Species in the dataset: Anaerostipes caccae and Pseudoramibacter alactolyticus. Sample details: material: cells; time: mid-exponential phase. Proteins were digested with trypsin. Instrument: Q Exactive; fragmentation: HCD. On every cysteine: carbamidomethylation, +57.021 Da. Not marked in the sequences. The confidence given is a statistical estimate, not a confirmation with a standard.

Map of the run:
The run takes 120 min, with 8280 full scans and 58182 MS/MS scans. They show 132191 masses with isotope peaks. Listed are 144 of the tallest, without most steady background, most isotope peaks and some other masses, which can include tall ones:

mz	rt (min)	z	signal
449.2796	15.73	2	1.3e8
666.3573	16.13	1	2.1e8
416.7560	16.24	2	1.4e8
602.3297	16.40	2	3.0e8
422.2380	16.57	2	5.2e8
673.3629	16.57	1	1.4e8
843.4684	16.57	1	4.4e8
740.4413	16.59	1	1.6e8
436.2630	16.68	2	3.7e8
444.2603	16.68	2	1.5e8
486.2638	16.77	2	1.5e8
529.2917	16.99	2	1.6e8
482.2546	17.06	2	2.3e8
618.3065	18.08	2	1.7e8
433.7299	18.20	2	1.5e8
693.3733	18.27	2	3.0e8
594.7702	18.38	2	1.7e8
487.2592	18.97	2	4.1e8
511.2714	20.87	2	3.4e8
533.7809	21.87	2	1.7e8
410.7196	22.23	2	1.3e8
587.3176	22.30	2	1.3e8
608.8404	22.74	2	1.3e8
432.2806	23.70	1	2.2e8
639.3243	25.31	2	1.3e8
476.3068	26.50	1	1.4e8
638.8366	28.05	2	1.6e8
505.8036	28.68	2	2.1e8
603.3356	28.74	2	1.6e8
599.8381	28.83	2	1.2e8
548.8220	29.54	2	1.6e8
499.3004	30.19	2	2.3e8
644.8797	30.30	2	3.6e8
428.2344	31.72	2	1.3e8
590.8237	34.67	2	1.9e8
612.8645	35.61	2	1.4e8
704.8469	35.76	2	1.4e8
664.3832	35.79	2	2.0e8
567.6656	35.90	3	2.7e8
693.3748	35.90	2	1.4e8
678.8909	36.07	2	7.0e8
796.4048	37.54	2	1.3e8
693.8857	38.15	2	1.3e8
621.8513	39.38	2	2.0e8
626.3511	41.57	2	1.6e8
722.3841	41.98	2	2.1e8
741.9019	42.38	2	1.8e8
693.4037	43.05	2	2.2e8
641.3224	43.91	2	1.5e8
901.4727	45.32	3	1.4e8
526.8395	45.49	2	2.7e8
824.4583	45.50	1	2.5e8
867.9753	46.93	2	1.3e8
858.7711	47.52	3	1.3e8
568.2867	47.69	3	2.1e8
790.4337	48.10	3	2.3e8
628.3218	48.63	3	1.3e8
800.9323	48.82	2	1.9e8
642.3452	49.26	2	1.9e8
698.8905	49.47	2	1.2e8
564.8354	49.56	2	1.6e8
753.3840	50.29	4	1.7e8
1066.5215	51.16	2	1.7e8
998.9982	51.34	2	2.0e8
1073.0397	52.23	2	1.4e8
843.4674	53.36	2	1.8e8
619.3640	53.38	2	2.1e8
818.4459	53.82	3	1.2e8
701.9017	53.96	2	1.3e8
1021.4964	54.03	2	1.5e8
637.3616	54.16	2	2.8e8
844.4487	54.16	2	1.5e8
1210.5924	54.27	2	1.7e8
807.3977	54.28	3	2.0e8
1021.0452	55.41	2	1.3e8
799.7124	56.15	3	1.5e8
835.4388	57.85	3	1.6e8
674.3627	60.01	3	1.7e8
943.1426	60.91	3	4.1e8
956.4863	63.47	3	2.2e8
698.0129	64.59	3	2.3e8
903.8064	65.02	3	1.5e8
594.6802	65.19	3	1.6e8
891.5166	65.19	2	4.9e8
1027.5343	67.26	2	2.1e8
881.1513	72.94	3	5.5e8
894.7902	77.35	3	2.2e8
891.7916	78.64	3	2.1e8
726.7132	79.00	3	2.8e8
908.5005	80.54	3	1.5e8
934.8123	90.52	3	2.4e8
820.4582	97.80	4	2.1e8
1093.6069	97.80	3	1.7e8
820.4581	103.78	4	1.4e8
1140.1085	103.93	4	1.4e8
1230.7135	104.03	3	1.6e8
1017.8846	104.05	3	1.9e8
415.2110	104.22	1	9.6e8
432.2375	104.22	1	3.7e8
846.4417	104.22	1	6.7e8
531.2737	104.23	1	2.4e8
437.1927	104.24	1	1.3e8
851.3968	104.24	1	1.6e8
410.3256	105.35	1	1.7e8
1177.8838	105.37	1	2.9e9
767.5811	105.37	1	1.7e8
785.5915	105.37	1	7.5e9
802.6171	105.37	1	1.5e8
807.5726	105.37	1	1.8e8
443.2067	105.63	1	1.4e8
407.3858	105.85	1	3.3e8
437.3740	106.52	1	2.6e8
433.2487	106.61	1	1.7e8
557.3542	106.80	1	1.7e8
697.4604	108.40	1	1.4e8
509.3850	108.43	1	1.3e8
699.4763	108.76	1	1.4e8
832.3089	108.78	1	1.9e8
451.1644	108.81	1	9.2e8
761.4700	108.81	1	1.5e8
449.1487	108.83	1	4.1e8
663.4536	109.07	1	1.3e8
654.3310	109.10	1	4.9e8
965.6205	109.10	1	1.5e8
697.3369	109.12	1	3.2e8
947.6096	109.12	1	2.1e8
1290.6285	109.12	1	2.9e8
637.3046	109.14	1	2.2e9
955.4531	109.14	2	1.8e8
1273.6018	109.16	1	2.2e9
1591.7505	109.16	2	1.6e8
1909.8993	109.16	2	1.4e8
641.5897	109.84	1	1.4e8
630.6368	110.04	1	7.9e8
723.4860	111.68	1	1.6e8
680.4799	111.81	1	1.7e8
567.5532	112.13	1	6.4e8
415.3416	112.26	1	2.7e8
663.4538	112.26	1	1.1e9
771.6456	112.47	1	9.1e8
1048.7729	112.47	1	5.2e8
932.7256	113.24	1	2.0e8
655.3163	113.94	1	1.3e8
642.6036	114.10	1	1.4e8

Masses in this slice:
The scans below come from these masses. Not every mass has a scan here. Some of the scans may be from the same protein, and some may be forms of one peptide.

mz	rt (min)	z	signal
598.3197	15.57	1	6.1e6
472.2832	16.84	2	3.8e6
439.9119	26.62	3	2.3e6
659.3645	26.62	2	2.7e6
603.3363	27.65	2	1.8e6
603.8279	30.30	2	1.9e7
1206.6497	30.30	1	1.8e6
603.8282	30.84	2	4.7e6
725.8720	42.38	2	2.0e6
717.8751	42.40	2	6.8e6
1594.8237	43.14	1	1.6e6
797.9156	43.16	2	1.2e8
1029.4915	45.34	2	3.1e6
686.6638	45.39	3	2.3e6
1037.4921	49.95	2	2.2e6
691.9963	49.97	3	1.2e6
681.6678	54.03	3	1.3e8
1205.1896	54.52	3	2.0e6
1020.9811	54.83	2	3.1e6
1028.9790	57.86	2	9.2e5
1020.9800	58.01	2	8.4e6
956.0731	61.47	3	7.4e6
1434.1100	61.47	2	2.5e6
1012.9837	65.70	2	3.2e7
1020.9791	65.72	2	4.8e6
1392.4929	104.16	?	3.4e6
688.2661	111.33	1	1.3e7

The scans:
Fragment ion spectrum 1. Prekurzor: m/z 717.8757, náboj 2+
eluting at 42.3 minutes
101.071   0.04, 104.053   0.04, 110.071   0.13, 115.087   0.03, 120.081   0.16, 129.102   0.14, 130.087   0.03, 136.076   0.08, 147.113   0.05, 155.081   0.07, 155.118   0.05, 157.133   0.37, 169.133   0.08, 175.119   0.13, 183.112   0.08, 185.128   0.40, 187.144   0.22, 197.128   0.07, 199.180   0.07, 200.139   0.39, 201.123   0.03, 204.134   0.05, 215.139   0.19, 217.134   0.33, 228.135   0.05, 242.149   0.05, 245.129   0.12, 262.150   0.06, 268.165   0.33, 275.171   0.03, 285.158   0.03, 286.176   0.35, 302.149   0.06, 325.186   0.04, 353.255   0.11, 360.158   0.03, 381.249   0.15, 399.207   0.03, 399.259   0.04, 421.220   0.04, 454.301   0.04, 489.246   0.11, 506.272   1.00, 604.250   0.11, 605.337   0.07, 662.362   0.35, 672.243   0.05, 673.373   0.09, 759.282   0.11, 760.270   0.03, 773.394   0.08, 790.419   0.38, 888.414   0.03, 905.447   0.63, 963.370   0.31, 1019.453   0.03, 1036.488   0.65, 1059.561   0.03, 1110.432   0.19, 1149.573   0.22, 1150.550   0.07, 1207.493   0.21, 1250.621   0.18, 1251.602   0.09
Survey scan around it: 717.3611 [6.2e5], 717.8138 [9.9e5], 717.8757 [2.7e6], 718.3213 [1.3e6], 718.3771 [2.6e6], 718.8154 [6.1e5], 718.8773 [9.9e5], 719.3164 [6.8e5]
Identified fragments: y1 175.119; y2 262.150; y4 506.272; y5 605.337; y6 662.362; y7 790.419; y8 905.447; y9 1036.488; y10 1149.573; y11 1250.621; b2 185.128; b3 286.176; b4 399.259; y4-NH3 489.246; y8-NH3 888.414; y9-NH3 1019.453; b3-H2O 268.165; b4-H2O 381.249; a2 157.133; VP-CO internal 169.133; LT-CO internal 187.144; VP internal 197.128; LT internal 215.139; PF-CO internal 217.134; PF internal 245.129; QGV internal 285.158; LMD internal 360.158; immonium Q 101.071; immonium M 104.053; immonium F 120.081
Candidate: ALTLMDQGVPFSR
Match confidence: 0.99

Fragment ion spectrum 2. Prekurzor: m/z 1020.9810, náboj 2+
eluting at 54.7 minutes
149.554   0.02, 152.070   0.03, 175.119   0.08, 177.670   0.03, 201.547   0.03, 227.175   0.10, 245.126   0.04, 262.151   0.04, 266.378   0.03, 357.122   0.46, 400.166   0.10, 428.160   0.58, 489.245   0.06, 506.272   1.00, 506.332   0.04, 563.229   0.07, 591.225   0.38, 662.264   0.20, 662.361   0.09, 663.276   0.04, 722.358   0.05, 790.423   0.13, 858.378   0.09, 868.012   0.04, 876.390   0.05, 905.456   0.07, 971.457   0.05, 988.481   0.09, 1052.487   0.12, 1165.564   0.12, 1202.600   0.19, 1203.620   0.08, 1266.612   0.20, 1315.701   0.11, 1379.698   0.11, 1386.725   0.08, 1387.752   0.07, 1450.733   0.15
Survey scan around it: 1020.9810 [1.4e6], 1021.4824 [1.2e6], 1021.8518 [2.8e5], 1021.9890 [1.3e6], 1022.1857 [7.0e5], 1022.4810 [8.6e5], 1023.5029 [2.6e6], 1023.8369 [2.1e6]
Against scan 1, this peptide measures about 606.21 Da heavier. Recurring here: scan 1's y1, y2, y4, y6, y7 and y8.
Identified fragments: y1 175.119; y2 262.151; y4 506.272; y6 662.361; y7 790.423; y8 905.456; y9 1052.487; y10 1165.564; y11 1266.612; y12 1379.698; y13 1450.733; b3 357.122; b4 428.160; b5 591.225; b6 662.264; b8 876.390; y2-NH3 245.126; y4-NH3 489.245; y9-CH4SO 988.481; y12-CH4SO 1315.701; b8-H2O 858.378; b9-H2O 971.457; a4 400.166; a5 563.229
Candidate: [Gln->pyro-Glu]-QMNAYALTLM[Oxidation]DQGVPFSR
Match confidence: 0.99

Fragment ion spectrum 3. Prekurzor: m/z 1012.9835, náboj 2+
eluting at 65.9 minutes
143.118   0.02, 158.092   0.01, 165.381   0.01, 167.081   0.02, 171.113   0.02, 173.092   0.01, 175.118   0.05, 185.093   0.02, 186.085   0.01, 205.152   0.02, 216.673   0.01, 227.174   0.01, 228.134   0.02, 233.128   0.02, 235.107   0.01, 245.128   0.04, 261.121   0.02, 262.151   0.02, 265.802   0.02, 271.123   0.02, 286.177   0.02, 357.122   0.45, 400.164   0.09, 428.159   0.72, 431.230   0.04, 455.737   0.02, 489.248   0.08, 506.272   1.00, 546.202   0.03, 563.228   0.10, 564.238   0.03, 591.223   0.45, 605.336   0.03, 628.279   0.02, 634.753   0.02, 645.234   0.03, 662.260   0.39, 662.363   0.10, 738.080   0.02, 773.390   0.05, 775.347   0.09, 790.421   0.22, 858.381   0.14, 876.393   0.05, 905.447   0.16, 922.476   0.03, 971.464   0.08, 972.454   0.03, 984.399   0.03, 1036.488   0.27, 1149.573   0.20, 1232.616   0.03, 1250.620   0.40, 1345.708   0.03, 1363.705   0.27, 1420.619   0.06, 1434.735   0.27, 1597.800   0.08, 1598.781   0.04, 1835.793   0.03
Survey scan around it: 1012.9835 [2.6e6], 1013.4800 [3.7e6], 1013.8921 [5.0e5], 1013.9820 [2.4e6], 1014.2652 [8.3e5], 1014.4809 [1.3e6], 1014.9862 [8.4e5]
Relative to scan 2, the neutral mass is about 15.99 Da lighter. Recurring here: that scan's b6, b8, y1, y2, y4, y6, y7 and y8. Moved by the same mass: scan 2's y9 to 1036.488, y10 to 1149.573, y11 to 1250.620, y12 to 1363.705, y13 to 1434.735.
Identified fragments: y1 175.118; y2 262.151; y4 506.272; y5 605.336; y6 662.363; y7 790.421; y8 905.447; y9 1036.488; y10 1149.573; y11 1250.620; y12 1363.705; y13 1434.735; y14 1597.800; b3 357.122; b4 428.159; b5 591.223; b6 662.260; b7 775.347; b8 876.393; b13 1420.619; y1-NH3 158.092; y4-NH3 489.248; y7-NH3 773.390; y11-H2O 1232.616; b6-NH3 645.234; b8-H2O 858.381; b9-H2O 971.464; b9-NH3 972.454; a4 400.164; a5 563.228; AY internal 235.107; PF internal 245.128; ALT internal 286.177; VPFS internal 431.230
Candidate: [Gln->pyro-Glu]-QMNAYALTLMDQGVPFSR
Match confidence: 0.99

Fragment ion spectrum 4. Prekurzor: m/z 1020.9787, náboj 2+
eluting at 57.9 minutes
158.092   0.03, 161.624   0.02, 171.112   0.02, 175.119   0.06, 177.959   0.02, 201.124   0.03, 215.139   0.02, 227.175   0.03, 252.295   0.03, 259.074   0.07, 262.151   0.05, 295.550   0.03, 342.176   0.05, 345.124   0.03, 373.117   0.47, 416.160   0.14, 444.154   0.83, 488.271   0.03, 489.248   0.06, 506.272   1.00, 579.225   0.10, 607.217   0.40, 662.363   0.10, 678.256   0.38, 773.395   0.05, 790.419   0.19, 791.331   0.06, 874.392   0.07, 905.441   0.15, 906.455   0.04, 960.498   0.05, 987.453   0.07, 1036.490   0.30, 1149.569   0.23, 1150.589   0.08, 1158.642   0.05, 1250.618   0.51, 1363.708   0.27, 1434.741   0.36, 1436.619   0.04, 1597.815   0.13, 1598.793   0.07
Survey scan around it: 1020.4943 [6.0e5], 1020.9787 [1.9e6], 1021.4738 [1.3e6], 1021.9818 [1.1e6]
Same precursor as scan 2, but 3 min later. A modification may sit on another residue here, which would move the fragments between the two sites. Shared peaks include that scan's y1, y2, y4, y6, y7 and y8.
Identified fragments: y1 175.119; y2 262.151; y4 506.272; y6 662.363; y7 790.419; y8 905.441; y9 1036.490; y10 1149.569; y11 1250.618; y12 1363.708; y13 1434.741; y14 1597.815; b2 259.074; b3 373.117; b4 444.154; b5 607.217; b6 678.256; b7 791.331; b13 1436.619; y1-NH3 158.092; y4-NH3 489.248; y7-NH3 773.395; b9-H2O 987.453; a3 345.124; a4 416.160; a5 579.225; LT internal 215.139
Candidate: [Gln->pyro-Glu]-QM[Oxidation]NAYALTLMDQGVPFSR
Match confidence: 0.99

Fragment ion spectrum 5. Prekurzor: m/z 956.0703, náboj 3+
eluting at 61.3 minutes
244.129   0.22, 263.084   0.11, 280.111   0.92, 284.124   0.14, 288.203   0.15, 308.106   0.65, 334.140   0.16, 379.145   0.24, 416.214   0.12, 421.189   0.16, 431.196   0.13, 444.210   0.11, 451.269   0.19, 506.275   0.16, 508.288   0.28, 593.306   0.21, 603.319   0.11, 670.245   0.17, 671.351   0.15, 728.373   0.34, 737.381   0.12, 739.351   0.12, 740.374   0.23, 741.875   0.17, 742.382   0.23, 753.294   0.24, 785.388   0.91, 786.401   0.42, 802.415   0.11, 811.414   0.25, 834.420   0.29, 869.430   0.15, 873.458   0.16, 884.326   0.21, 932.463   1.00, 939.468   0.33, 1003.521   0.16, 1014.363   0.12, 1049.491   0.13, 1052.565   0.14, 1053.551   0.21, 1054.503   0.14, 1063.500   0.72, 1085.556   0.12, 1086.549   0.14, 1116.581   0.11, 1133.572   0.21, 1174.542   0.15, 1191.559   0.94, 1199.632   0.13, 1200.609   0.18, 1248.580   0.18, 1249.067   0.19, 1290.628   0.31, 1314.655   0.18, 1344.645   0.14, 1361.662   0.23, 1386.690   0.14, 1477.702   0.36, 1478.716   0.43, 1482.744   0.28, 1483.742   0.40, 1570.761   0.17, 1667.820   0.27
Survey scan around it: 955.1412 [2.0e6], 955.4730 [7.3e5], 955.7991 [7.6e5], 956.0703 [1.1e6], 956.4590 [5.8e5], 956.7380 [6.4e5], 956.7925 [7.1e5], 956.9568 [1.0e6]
Identified fragments: y2 288.203; y3 451.269; y4 508.288; y5 671.351; y6 728.373; y7 785.388; y8 932.463; y9 1063.500; y10 1191.559; y11 1290.628; y12 1361.662; b2 308.106; b3 379.145; b7 753.294; b8 884.326; y10-NH3 1174.542; y12-NH3 1344.645; a2 280.111
Candidate: CFASDTAMECTTEAVQMFGGYGYIR isolated at M+1
Match confidence: 0.99

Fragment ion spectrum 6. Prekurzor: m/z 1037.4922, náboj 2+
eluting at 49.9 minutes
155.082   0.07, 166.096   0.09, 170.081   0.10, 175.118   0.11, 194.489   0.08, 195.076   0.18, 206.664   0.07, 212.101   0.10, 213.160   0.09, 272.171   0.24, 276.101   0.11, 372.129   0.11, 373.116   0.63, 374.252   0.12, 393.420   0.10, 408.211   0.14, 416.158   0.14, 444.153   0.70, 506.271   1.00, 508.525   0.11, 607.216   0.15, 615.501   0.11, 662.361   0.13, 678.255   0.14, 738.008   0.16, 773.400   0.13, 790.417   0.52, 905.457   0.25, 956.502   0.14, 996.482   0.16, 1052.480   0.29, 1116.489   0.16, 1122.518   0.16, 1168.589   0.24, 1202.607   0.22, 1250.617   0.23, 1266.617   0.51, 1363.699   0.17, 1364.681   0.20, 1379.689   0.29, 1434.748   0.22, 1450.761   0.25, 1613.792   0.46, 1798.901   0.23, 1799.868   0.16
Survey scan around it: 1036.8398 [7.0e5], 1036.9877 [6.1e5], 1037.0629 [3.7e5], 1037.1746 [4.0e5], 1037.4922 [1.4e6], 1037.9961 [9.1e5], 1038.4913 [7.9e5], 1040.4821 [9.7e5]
Against scan 2, the neutral mass is about 33.02 Da heavier. The peaks in common include that scan's y1, y4, y6, y7, y8, y9, y11 and y12.
Identified fragments: y1 175.118; y4 506.271; y6 662.361; y7 790.417; y8 905.457; y9 1052.480; y11 1266.617; y12 1379.689; y14 1613.792; y16 1798.901; b2 276.101; y7-NH3 773.400; y11-CH4SO 1202.607; b2-CH4SO 212.101; b3-H2O 372.129; b3-NH3 373.116; b4-NH3 444.153; b5-NH3 607.216; b6-NH3 678.255
Candidate: QM[Oxidation]NAYALTLM[Oxidation]DQGVPFSR
Match confidence: 0.99

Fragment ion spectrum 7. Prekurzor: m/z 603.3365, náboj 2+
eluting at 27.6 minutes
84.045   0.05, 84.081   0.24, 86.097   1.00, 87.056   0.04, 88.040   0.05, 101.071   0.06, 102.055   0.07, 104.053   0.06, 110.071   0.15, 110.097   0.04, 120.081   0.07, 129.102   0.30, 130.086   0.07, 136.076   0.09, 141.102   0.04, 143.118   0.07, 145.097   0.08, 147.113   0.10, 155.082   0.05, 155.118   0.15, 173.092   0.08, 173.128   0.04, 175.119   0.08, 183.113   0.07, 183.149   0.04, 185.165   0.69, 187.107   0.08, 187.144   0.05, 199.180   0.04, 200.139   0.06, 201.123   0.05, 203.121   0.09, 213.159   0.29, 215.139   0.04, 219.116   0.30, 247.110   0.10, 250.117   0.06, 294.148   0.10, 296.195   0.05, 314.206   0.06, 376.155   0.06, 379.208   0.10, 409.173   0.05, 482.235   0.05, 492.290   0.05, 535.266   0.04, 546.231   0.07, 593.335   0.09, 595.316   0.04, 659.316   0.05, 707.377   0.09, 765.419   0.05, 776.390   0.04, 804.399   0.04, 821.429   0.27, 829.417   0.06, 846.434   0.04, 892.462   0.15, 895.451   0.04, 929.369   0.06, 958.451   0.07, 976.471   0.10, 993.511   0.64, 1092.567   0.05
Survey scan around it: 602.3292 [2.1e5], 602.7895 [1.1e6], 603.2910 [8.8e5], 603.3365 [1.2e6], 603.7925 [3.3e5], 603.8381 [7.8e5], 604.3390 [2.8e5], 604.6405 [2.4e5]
Identified fragments: y3 379.208; y4 492.290; y5 593.335; y6 707.377; y7 821.429; y8 892.462; y9 993.511; y10 1092.567; b2 213.159; b3 314.206; y7-NH3 804.399; y9-NH3 976.471; b3-H2O 296.195; b6-H2O 595.316; a2 185.165; TA-CO internal 145.097; TA-H2O internal 155.082; TA internal 173.092; VT-CO internal 173.128; VT-H2O internal 183.113; TI-CO internal 187.144; VT internal 201.123; TI internal 215.139; immonium L/I 86.097; immonium N 87.056; immonium F 120.081
Candidate: IVTANNTIGRF
Match confidence: 0.99

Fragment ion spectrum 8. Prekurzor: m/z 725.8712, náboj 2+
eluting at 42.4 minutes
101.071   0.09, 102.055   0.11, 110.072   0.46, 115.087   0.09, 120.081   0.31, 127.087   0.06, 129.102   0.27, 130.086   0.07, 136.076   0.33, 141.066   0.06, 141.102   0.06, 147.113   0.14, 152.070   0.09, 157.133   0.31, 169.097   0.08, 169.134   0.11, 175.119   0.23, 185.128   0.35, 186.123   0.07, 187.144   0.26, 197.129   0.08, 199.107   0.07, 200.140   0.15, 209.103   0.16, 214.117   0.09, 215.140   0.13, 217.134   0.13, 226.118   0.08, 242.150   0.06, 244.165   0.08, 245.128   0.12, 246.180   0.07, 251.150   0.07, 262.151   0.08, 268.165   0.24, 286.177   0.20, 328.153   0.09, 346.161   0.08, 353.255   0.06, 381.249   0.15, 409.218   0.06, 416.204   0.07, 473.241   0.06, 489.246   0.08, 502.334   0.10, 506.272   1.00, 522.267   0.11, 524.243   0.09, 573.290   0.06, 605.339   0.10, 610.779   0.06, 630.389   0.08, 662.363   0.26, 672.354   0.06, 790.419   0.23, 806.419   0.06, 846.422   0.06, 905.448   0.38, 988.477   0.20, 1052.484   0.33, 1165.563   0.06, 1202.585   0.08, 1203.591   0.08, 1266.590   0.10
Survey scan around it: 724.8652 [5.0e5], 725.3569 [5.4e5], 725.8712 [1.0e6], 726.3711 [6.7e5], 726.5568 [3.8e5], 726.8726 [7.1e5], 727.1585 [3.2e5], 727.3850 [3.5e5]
Compared with scan 1, this peptide measures about 15.99 Da heavier. Recurring here: scan 1's b3, y1, y2, y4, y5, y6, y7 and y8. Shifted by that mass: that scan's y9 to 1052.484, y10 to 1165.563.
Identified fragments: y1 175.119; y2 262.151; y3 409.218; y4 506.272; y5 605.339; y6 662.363; y7 790.419; y8 905.448; y9 1052.484; y10 1165.563; b2 185.128; b3 286.177; y2-NH3 245.128; y4-NH3 489.246; y9-CH4SO 988.477; b3-H2O 268.165; b4-H2O 381.249; a2 157.133; VP-CO internal 169.134; LT-CO internal 187.144; VP internal 197.129; LT internal 215.140; immonium Q 101.071; immonium F 120.081
Candidate: ALTLM[Oxidation]DQGVPFSR
Match confidence: 0.99

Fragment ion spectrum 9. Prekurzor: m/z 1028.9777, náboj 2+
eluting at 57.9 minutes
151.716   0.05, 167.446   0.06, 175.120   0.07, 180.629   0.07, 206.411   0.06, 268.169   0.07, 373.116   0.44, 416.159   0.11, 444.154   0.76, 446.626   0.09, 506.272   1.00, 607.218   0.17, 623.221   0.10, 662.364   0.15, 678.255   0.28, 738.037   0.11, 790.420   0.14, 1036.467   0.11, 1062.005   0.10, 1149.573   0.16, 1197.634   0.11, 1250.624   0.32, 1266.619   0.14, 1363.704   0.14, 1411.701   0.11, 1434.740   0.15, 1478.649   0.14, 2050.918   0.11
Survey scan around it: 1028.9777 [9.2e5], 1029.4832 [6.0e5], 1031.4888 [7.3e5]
Relative to scan 2, this peptide measures about 15.99 Da heavier. Recurring here: scan 2's y1, y4, y6, y7 and y11. Shifted by that mass: scan 2's b3 to 373.116, b4 to 444.154, b5 to 607.218, b6 to 678.255.
Identified fragments: y1 175.120; y4 506.272; y6 662.364; y7 790.420; y11 1266.619; b3 373.116; b4 444.154; b5 607.218; b6 678.255; a4 416.159
Candidate: [Gln->pyro-Glu]-QM[Oxidation]NAYALTLM[Oxidation]DQGVPFSR
Match confidence: 0.99

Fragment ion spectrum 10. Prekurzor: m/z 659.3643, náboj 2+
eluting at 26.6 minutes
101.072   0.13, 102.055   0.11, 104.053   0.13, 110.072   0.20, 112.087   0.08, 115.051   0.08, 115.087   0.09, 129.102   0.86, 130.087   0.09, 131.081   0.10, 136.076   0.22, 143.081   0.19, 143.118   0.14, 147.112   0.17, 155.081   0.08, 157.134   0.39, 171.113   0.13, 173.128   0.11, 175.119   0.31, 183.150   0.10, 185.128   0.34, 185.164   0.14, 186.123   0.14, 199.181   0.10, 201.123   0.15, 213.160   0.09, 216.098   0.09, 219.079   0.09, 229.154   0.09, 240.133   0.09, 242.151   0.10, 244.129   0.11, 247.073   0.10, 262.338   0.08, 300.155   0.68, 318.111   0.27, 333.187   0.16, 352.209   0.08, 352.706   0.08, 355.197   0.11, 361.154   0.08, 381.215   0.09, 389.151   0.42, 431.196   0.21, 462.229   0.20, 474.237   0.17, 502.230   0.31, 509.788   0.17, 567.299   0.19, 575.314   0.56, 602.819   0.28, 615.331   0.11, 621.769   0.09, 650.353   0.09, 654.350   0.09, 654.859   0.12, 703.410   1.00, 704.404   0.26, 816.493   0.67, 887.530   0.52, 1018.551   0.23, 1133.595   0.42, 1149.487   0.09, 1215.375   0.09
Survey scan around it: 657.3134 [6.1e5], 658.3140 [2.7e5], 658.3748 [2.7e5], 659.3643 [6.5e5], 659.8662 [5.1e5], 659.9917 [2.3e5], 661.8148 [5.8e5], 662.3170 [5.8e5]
Identified fragments: y1 175.119; y3 333.187; y4 462.229; y5 575.314; y6 703.410; y6^2 352.209; y7 816.493; y8 887.530; y9^2 509.788; y10 1133.595; y10^2 567.299; y11^2 602.819; b2 185.128; b3 300.155; b4 431.196; b5 502.230; a2 157.134; a5 474.237; precursor-H2O^2 650.353; DM-CO internal 219.079; DM internal 247.073; ADM internal 318.111; ADMA internal 389.151; immonium E 102.055; immonium M 104.053; immonium R-NH3 112.087
Candidate: IADMAIKIEASR
Match confidence: 0.99

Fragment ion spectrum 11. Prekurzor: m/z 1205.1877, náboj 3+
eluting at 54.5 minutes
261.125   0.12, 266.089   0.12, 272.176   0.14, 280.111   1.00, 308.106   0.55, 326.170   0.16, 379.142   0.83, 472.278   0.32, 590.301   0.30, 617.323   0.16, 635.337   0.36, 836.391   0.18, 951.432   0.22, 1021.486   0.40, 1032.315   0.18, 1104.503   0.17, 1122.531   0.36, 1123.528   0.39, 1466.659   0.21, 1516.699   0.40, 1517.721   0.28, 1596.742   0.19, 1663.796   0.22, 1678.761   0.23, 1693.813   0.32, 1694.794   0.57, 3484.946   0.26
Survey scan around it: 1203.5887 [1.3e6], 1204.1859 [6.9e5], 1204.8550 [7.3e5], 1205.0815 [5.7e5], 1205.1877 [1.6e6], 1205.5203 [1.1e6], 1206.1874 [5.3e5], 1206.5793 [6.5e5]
Identified fragments: y4 472.278; y5 635.337; y14 1663.796; y26^2 1516.699; b2 308.106; b3 379.142; y5-H2O 617.323; a2 280.111; YP internal 261.125; PVE internal 326.170
Candidate: CFASDTAM[Oxidation]ECTTEAVQMFGGYGYIRDYPVEK isolated at M+1
Match confidence: 0.35
Close rivals: CFASDTAMECTTEAVQM[Oxidation]FGGYGYIRDYPVEK isolated at M+1 (prob. 0.20)
Too few site-determining ions to place the modification firmly.

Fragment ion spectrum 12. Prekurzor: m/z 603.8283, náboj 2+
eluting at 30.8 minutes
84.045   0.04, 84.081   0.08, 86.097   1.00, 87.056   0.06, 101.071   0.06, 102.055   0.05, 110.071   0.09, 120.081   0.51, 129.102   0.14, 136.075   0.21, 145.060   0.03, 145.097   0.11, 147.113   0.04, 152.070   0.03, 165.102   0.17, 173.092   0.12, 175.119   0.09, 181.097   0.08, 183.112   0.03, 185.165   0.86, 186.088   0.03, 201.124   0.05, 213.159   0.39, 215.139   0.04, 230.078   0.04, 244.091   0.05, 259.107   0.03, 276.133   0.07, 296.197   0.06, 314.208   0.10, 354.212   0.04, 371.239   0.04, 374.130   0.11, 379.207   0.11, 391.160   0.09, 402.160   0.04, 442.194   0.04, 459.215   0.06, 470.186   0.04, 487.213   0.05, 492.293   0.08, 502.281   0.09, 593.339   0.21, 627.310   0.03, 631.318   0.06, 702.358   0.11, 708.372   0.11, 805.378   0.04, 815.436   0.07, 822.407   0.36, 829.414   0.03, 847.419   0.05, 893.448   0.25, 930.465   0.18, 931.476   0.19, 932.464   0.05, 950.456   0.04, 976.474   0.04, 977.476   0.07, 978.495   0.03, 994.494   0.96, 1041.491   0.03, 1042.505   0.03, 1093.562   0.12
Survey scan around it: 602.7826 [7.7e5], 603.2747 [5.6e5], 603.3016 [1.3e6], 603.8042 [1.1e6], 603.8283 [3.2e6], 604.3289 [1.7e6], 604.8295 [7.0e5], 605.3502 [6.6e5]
Against scan 7, the neutral mass is about 0.98 Da heavier. Shared peaks include scan 7's b2, b3, y3, y4 and y5. Moved by the same mass: that scan's y6 to 708.372, y7 to 822.407, y8 to 893.448, y9 to 994.494, y10 to 1093.562.
Identified fragments: y3 379.207; y4 492.293; y5 593.339; y6 708.372; y7 822.407; y8 893.448; y9 994.494; y10 1093.562; b2 213.159; b3 314.208; y7-NH3 805.378; y9-H2O 976.474; y9-NH3 977.476; b3-H2O 296.197; a2 185.165; TA-CO internal 145.097; TA internal 173.092; VT-H2O internal 183.112; AN internal 186.088; VT internal 201.124; TI internal 215.139; NN[Deamidated] internal 230.078; TANN[Deamidated] internal 402.160; immonium L/I 86.097; immonium N 87.056; immonium F 120.081
Candidate: IVTANN[Deamidated]TIGRF
Match confidence: 0.95

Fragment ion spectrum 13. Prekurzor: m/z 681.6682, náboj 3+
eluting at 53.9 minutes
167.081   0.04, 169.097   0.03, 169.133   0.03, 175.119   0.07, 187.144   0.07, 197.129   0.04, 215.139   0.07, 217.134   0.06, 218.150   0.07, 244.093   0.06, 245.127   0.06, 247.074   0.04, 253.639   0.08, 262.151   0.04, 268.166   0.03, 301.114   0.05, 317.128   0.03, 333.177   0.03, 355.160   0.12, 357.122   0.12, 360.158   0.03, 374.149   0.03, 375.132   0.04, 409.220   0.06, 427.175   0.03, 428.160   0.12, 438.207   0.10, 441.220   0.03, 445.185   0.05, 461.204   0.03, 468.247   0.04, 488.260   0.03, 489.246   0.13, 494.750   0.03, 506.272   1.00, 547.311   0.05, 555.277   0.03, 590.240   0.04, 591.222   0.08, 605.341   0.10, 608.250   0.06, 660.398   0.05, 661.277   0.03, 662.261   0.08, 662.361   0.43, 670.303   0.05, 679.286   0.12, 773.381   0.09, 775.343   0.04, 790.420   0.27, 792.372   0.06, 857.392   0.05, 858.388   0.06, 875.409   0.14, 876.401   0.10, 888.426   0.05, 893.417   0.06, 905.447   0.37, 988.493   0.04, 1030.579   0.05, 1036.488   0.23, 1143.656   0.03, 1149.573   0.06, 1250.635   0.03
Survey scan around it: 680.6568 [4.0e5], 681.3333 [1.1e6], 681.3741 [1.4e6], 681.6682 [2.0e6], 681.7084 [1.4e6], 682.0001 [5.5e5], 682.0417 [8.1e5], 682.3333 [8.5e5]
Identified fragments: y1 175.119; y2 262.151; y3 409.220; y4 506.272; y4^2 253.639; y5 605.341; y6 662.361; y7 790.420; y8 905.447; y9 1036.488; y10 1149.573; b3 374.149; b4 445.185; b5 608.250; b6 679.286; b7 792.372; b8 893.417; y2-NH3 245.127; y4-H2O 488.260; y4-NH3 489.246; y8-NH3 888.426; b3-NH3 357.122; b4-H2O 427.175; b4-NH3 428.160; b5-H2O 590.240; b5-NH3 591.222; b6-H2O 661.277; b6-NH3 662.261; b7-NH3 775.343; b8-H2O 875.409; b9-H2O 988.493; VP-CO internal 169.133; LT-CO internal 187.144; VP internal 197.129; LT internal 215.139; DQ internal 244.093; MD internal 247.074; DQG internal 301.114; MNA internal 317.128; LMD internal 360.158; MDQ internal 375.132; TLMD internal 461.204
Candidate: QMNAYALTLMDQGVPFSR isolated at M+1
Match confidence: 0.99

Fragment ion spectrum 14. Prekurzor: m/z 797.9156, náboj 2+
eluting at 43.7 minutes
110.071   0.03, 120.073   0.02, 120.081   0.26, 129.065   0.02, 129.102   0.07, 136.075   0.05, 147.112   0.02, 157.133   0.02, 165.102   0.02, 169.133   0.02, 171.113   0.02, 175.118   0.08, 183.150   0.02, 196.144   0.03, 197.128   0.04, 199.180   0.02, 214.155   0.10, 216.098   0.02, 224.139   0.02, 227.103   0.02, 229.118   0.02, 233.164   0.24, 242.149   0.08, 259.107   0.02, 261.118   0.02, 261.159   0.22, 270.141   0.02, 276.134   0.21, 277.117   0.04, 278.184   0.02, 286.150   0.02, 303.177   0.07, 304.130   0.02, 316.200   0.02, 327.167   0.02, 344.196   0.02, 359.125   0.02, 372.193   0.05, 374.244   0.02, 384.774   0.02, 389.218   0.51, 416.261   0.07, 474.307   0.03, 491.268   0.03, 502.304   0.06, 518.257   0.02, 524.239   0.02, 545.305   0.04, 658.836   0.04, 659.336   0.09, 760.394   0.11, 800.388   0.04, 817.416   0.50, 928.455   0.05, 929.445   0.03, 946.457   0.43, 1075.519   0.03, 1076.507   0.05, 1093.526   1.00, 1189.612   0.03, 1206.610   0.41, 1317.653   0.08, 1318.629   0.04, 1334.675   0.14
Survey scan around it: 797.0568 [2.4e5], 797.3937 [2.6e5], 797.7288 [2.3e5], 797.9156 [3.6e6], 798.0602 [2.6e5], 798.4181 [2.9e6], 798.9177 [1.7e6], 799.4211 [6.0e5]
Identified fragments: y1 175.118; y2 303.177; y3 416.261; y4 545.305; y6 760.394; y7 817.416; y8 946.457; y9 1093.526; y10 1206.610; y11 1334.675; b2 261.159; b3 389.218; b4 502.304; y2-NH3 286.150; y7-NH3 800.388; y8-H2O 928.455; y9-H2O 1075.519; y9-NH3 1076.507; y11-NH3 1317.653; y11-H2O^2 658.836; b3-NH3 372.193; a2 233.164; a4 474.307; QI-CO internal 214.155; TN internal 216.098; QI internal 242.149; FE-H2O internal 259.107; FQ internal 276.134; FE internal 277.117; QIFE internal 518.257; immonium F 120.081
Candidate: IFQIFEGTNEIQR
Match confidence: 0.99

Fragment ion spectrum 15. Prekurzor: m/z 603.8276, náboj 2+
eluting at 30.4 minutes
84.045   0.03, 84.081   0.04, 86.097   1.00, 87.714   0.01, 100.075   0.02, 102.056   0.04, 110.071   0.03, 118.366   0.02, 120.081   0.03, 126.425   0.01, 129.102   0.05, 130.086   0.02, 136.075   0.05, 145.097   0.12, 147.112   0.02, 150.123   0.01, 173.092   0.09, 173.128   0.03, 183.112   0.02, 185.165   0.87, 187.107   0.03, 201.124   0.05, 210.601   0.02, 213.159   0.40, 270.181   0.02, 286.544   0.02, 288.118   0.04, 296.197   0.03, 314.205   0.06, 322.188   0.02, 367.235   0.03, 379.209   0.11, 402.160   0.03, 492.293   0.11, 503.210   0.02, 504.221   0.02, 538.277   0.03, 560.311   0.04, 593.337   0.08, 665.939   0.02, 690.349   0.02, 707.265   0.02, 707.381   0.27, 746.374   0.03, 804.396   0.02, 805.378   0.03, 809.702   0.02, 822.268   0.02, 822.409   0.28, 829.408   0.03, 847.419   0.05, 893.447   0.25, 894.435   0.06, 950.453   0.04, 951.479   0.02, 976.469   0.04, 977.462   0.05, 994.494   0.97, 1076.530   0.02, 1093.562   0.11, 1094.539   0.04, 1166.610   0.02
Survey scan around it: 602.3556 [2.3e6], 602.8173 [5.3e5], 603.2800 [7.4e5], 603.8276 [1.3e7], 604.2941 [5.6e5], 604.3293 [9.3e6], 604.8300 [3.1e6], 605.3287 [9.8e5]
Same precursor as scan 12 and at about the same time. A modification may sit on another residue here, which would move the fragments between the two sites. The peaks in common include that scan's b3, y3, y4, y5, y7, y8, y9 and y10.
Identified fragments: y2 322.188; y3 379.209; y4 492.293; y5 593.337; y6 707.381; y7 822.409; y8 893.447; y9 994.494; y10 1093.562; b2 213.159; b3 314.205; y6-NH3 690.349; y7-H2O 804.396; y7-NH3 805.378; y9-NH3 977.462; y10-NH3 1076.530; y10-H2O^2 538.277; b3-H2O 296.197; b4-H2O 367.235; a2 185.165; TA-CO internal 145.097; TA internal 173.092; VT-CO internal 173.128; VT-H2O internal 183.112; VT internal 201.124; TAN[Deamidated] internal 288.118; TAN[Deamidated]N internal 402.160; immonium L/I 86.097; immonium F 120.081
Candidate: IVTAN[Deamidated]NTIGRF
Match confidence: 0.99

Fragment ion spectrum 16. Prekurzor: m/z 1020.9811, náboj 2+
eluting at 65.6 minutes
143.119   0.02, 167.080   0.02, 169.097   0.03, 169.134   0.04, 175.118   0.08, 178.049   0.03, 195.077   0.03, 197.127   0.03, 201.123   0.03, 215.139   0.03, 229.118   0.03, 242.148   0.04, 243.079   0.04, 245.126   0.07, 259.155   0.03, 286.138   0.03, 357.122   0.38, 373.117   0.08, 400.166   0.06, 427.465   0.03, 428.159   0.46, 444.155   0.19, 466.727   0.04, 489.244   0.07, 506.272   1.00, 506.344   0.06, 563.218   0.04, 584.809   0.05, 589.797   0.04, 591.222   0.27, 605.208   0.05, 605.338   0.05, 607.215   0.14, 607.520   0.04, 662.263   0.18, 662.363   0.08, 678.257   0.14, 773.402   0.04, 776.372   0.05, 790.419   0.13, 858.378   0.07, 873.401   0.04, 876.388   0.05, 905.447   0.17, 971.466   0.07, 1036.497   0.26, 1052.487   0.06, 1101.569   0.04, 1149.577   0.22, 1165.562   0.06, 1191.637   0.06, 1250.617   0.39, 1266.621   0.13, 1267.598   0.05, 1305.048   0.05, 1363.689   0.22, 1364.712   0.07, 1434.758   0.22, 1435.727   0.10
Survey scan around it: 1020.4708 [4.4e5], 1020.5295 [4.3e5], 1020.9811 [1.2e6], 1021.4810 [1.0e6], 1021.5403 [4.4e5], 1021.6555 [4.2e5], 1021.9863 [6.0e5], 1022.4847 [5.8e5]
The same precursor as scan 2, but 11 min later. Shared peaks include scan 2's y1, y4, y6, y7, y8, y9, y10 and y11.
Identified fragments: y1 175.118; y4 506.272; y5 605.338; y6 662.363; y7 790.419; y8 905.447; y9 1052.487; y10 1165.562; y11 1266.621; b2 243.079; b3 357.122; b4 428.159; b5 591.222; b6 662.263; b8 876.388; y2-NH3 245.126; y4-NH3 489.244; y10-CH4SO 1101.569; b8-H2O 858.378; b9-H2O 971.466; a4 400.166; VP-CO internal 169.134; VP internal 197.127; LT internal 215.139
Candidate: [Gln->pyro-Glu]-QMNAYALTLM[Oxidation]DQGVPFSR
Match confidence: 0.95

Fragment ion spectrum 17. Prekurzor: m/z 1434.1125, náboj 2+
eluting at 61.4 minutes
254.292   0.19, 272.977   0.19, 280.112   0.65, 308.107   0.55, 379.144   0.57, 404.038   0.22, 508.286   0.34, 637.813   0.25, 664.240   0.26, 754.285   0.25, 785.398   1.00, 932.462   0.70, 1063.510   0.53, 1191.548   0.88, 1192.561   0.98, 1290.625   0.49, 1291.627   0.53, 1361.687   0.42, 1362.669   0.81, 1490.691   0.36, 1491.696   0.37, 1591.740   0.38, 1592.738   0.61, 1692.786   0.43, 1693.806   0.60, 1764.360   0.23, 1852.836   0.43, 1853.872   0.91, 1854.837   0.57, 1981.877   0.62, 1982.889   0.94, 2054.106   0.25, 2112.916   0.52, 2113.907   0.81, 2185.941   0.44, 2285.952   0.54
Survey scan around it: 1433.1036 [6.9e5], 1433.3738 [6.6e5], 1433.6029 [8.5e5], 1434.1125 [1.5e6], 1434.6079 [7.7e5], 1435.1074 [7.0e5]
Identified fragments: y4 508.286; y7 785.398; y8 932.462; y9 1063.510; y10 1191.548; y11 1290.625; y12 1361.687; y13 1490.691; y14 1591.740; y15 1692.786; y16 1852.836; y17 1981.877; y18 2112.916; b2 308.107; b3 379.144; b6-H2O 664.240; a2 280.112; y10 13C 1192.561; y11 13C 1291.627; y13 13C 1491.696; y14 13C 1592.738; y17 13C 1982.889; y18 13C 2113.907
Candidate: CFASDTAMECTTEAVQMFGGYGYIR isolated at M+2
Match confidence: 0.99

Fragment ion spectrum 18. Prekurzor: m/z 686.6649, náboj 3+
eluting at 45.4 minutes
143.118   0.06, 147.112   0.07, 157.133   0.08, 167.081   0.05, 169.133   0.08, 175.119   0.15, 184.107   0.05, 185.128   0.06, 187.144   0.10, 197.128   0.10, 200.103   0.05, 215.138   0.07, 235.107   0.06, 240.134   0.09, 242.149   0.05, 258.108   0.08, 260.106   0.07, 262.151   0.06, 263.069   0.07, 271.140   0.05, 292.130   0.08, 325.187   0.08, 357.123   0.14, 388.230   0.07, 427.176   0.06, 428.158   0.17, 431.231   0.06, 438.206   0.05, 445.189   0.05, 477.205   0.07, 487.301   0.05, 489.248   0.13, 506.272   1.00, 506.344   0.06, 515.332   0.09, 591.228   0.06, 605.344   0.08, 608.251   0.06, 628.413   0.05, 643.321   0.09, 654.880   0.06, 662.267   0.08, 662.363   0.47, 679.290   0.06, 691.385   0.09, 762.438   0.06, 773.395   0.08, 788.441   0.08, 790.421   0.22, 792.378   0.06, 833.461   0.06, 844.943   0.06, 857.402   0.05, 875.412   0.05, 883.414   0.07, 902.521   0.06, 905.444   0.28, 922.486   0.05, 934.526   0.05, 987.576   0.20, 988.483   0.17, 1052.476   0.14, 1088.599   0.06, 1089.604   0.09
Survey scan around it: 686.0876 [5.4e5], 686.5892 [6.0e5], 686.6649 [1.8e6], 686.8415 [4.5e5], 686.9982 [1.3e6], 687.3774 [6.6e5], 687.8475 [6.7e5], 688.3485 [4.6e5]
Against scan 6, the neutral mass is about 16.00 Da lighter. The peaks in common include scan 6's y1, y4, y6, y7, y8 and y9. Moved by the same mass: scan 6's b2 to 260.106.
Identified fragments: y1 175.119; y2 262.151; y4 506.272; y5 605.344; y6 662.363; y7 790.421; y8 905.444; y9 1052.476; b2 260.106; b4 445.189; b5 608.251; b6 679.290; b7 792.378; y4-NH3 489.248; y7-NH3 773.395; b3-NH3 357.123; b4-H2O 427.176; b4-NH3 428.158; b5-NH3 591.228; b6-NH3 662.267; b8-H2O 875.412; b9-H2O 988.483; AL-CO internal 157.133; VP-CO internal 169.133; AL internal 185.128; LT-CO internal 187.144; VP internal 197.128; LT internal 215.138; AY internal 235.107; M[Oxidation]D internal 263.069; VPFS internal 431.231; TLM[Oxidation]D internal 477.205
Candidate: QMNAYALTLM[Oxidation]DQGVPFSR
Match confidence: 0.99

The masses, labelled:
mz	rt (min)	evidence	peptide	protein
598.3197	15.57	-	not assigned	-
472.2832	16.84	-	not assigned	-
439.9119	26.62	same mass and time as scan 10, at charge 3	IADMAIKIEASR	Acyl-CoA dehydrogenase, C-terminal domain protein (E6MHP3)
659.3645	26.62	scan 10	IADMAIKIEASR	Acyl-CoA dehydrogenase, C-terminal domain protein (E6MHP3)
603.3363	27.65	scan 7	IVTANNTIGRF	Acyl-CoA dehydrogenase, C-terminal domain protein (E6MHP3)
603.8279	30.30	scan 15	IVTAN[Deamidated]NTIGRF	Acyl-CoA dehydrogenase, C-terminal domain protein (E6MHP3)
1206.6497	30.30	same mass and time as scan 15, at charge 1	IVTAN[Deamidated]NTIGRF	Acyl-CoA dehydrogenase, C-terminal domain protein (E6MHP3)
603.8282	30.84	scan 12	IVTANN[Deamidated]TIGRF	Acyl-CoA dehydrogenase, C-terminal domain protein (E6MHP3)
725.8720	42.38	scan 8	ALTLM[Oxidation]DQGVPFSR	Acyl-CoA dehydrogenase, C-terminal domain protein (E6MHP3)
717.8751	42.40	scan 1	ALTLMDQGVPFSR	Acyl-CoA dehydrogenase, C-terminal domain protein (E6MHP3)
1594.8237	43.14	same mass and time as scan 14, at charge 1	IFQIFEGTNEIQR	Acyl-CoA dehydrogenase, C-terminal domain protein (E6MHP3)
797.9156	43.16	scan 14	IFQIFEGTNEIQR	Acyl-CoA dehydrogenase, C-terminal domain protein (E6MHP3)
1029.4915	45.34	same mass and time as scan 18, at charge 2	QMNAYALTLM[Oxidation]DQGVPFSR	Acyl-CoA dehydrogenase, C-terminal domain protein (E6MHP3)
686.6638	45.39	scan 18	QMNAYALTLM[Oxidation]DQGVPFSR	Acyl-CoA dehydrogenase, C-terminal domain protein (E6MHP3)
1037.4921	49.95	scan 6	QM[Oxidation]NAYALTLM[Oxidation]DQGVPFSR	Acyl-CoA dehydrogenase, C-terminal domain protein (E6MHP3)
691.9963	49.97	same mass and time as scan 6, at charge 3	QM[Oxidation]NAYALTLM[Oxidation]DQGVPFSR	Acyl-CoA dehydrogenase, C-terminal domain protein (E6MHP3)
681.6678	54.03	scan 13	QMNAYALTLMDQGVPFSR isolated at M+1	Acyl-CoA dehydrogenase, C-terminal domain protein (E6MHP3)
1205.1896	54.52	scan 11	CFASDTAM[Oxidation]ECTTEAVQMFGGYGYIRDYPVEK isolated at M+1 (only a guess)	Acyl-CoA dehydrogenase, C-terminal domain protein (E6MHP3), if the peptide is right
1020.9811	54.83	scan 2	[Gln->pyro-Glu]-QMNAYALTLM[Oxidation]DQGVPFSR	Acyl-CoA dehydrogenase, C-terminal domain protein (E6MHP3)
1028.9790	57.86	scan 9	[Gln->pyro-Glu]-QM[Oxidation]NAYALTLM[Oxidation]DQGVPFSR	Acyl-CoA dehydrogenase, C-terminal domain protein (E6MHP3)
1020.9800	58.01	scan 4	[Gln->pyro-Glu]-QM[Oxidation]NAYALTLMDQGVPFSR	Acyl-CoA dehydrogenase, C-terminal domain protein (E6MHP3)
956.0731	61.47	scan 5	CFASDTAMECTTEAVQMFGGYGYIR isolated at M+1	Acyl-CoA dehydrogenase, C-terminal domain protein (E6MHP3)
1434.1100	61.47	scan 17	CFASDTAMECTTEAVQMFGGYGYIR isolated at M+2	Acyl-CoA dehydrogenase, C-terminal domain protein (E6MHP3)
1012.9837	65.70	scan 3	[Gln->pyro-Glu]-QMNAYALTLMDQGVPFSR	Acyl-CoA dehydrogenase, C-terminal domain protein (E6MHP3)
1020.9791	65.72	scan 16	[Gln->pyro-Glu]-QMNAYALTLM[Oxidation]DQGVPFSR	Acyl-CoA dehydrogenase, C-terminal domain protein (E6MHP3)
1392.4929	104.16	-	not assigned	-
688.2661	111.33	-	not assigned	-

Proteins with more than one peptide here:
- Scans 1, 2, 3, 4, 5, 6, 7, 8, 9, 10, 12, 13, 14, 15, 16, 17 and 18: 6 peptides of Acyl-CoA dehydrogenase, C-terminal domain protein (HMP0721_1528, E6MHP3). These scans cover residues 284-313, 320-344 and 357-380 of its 380 residues. Scan 11 may belong here too.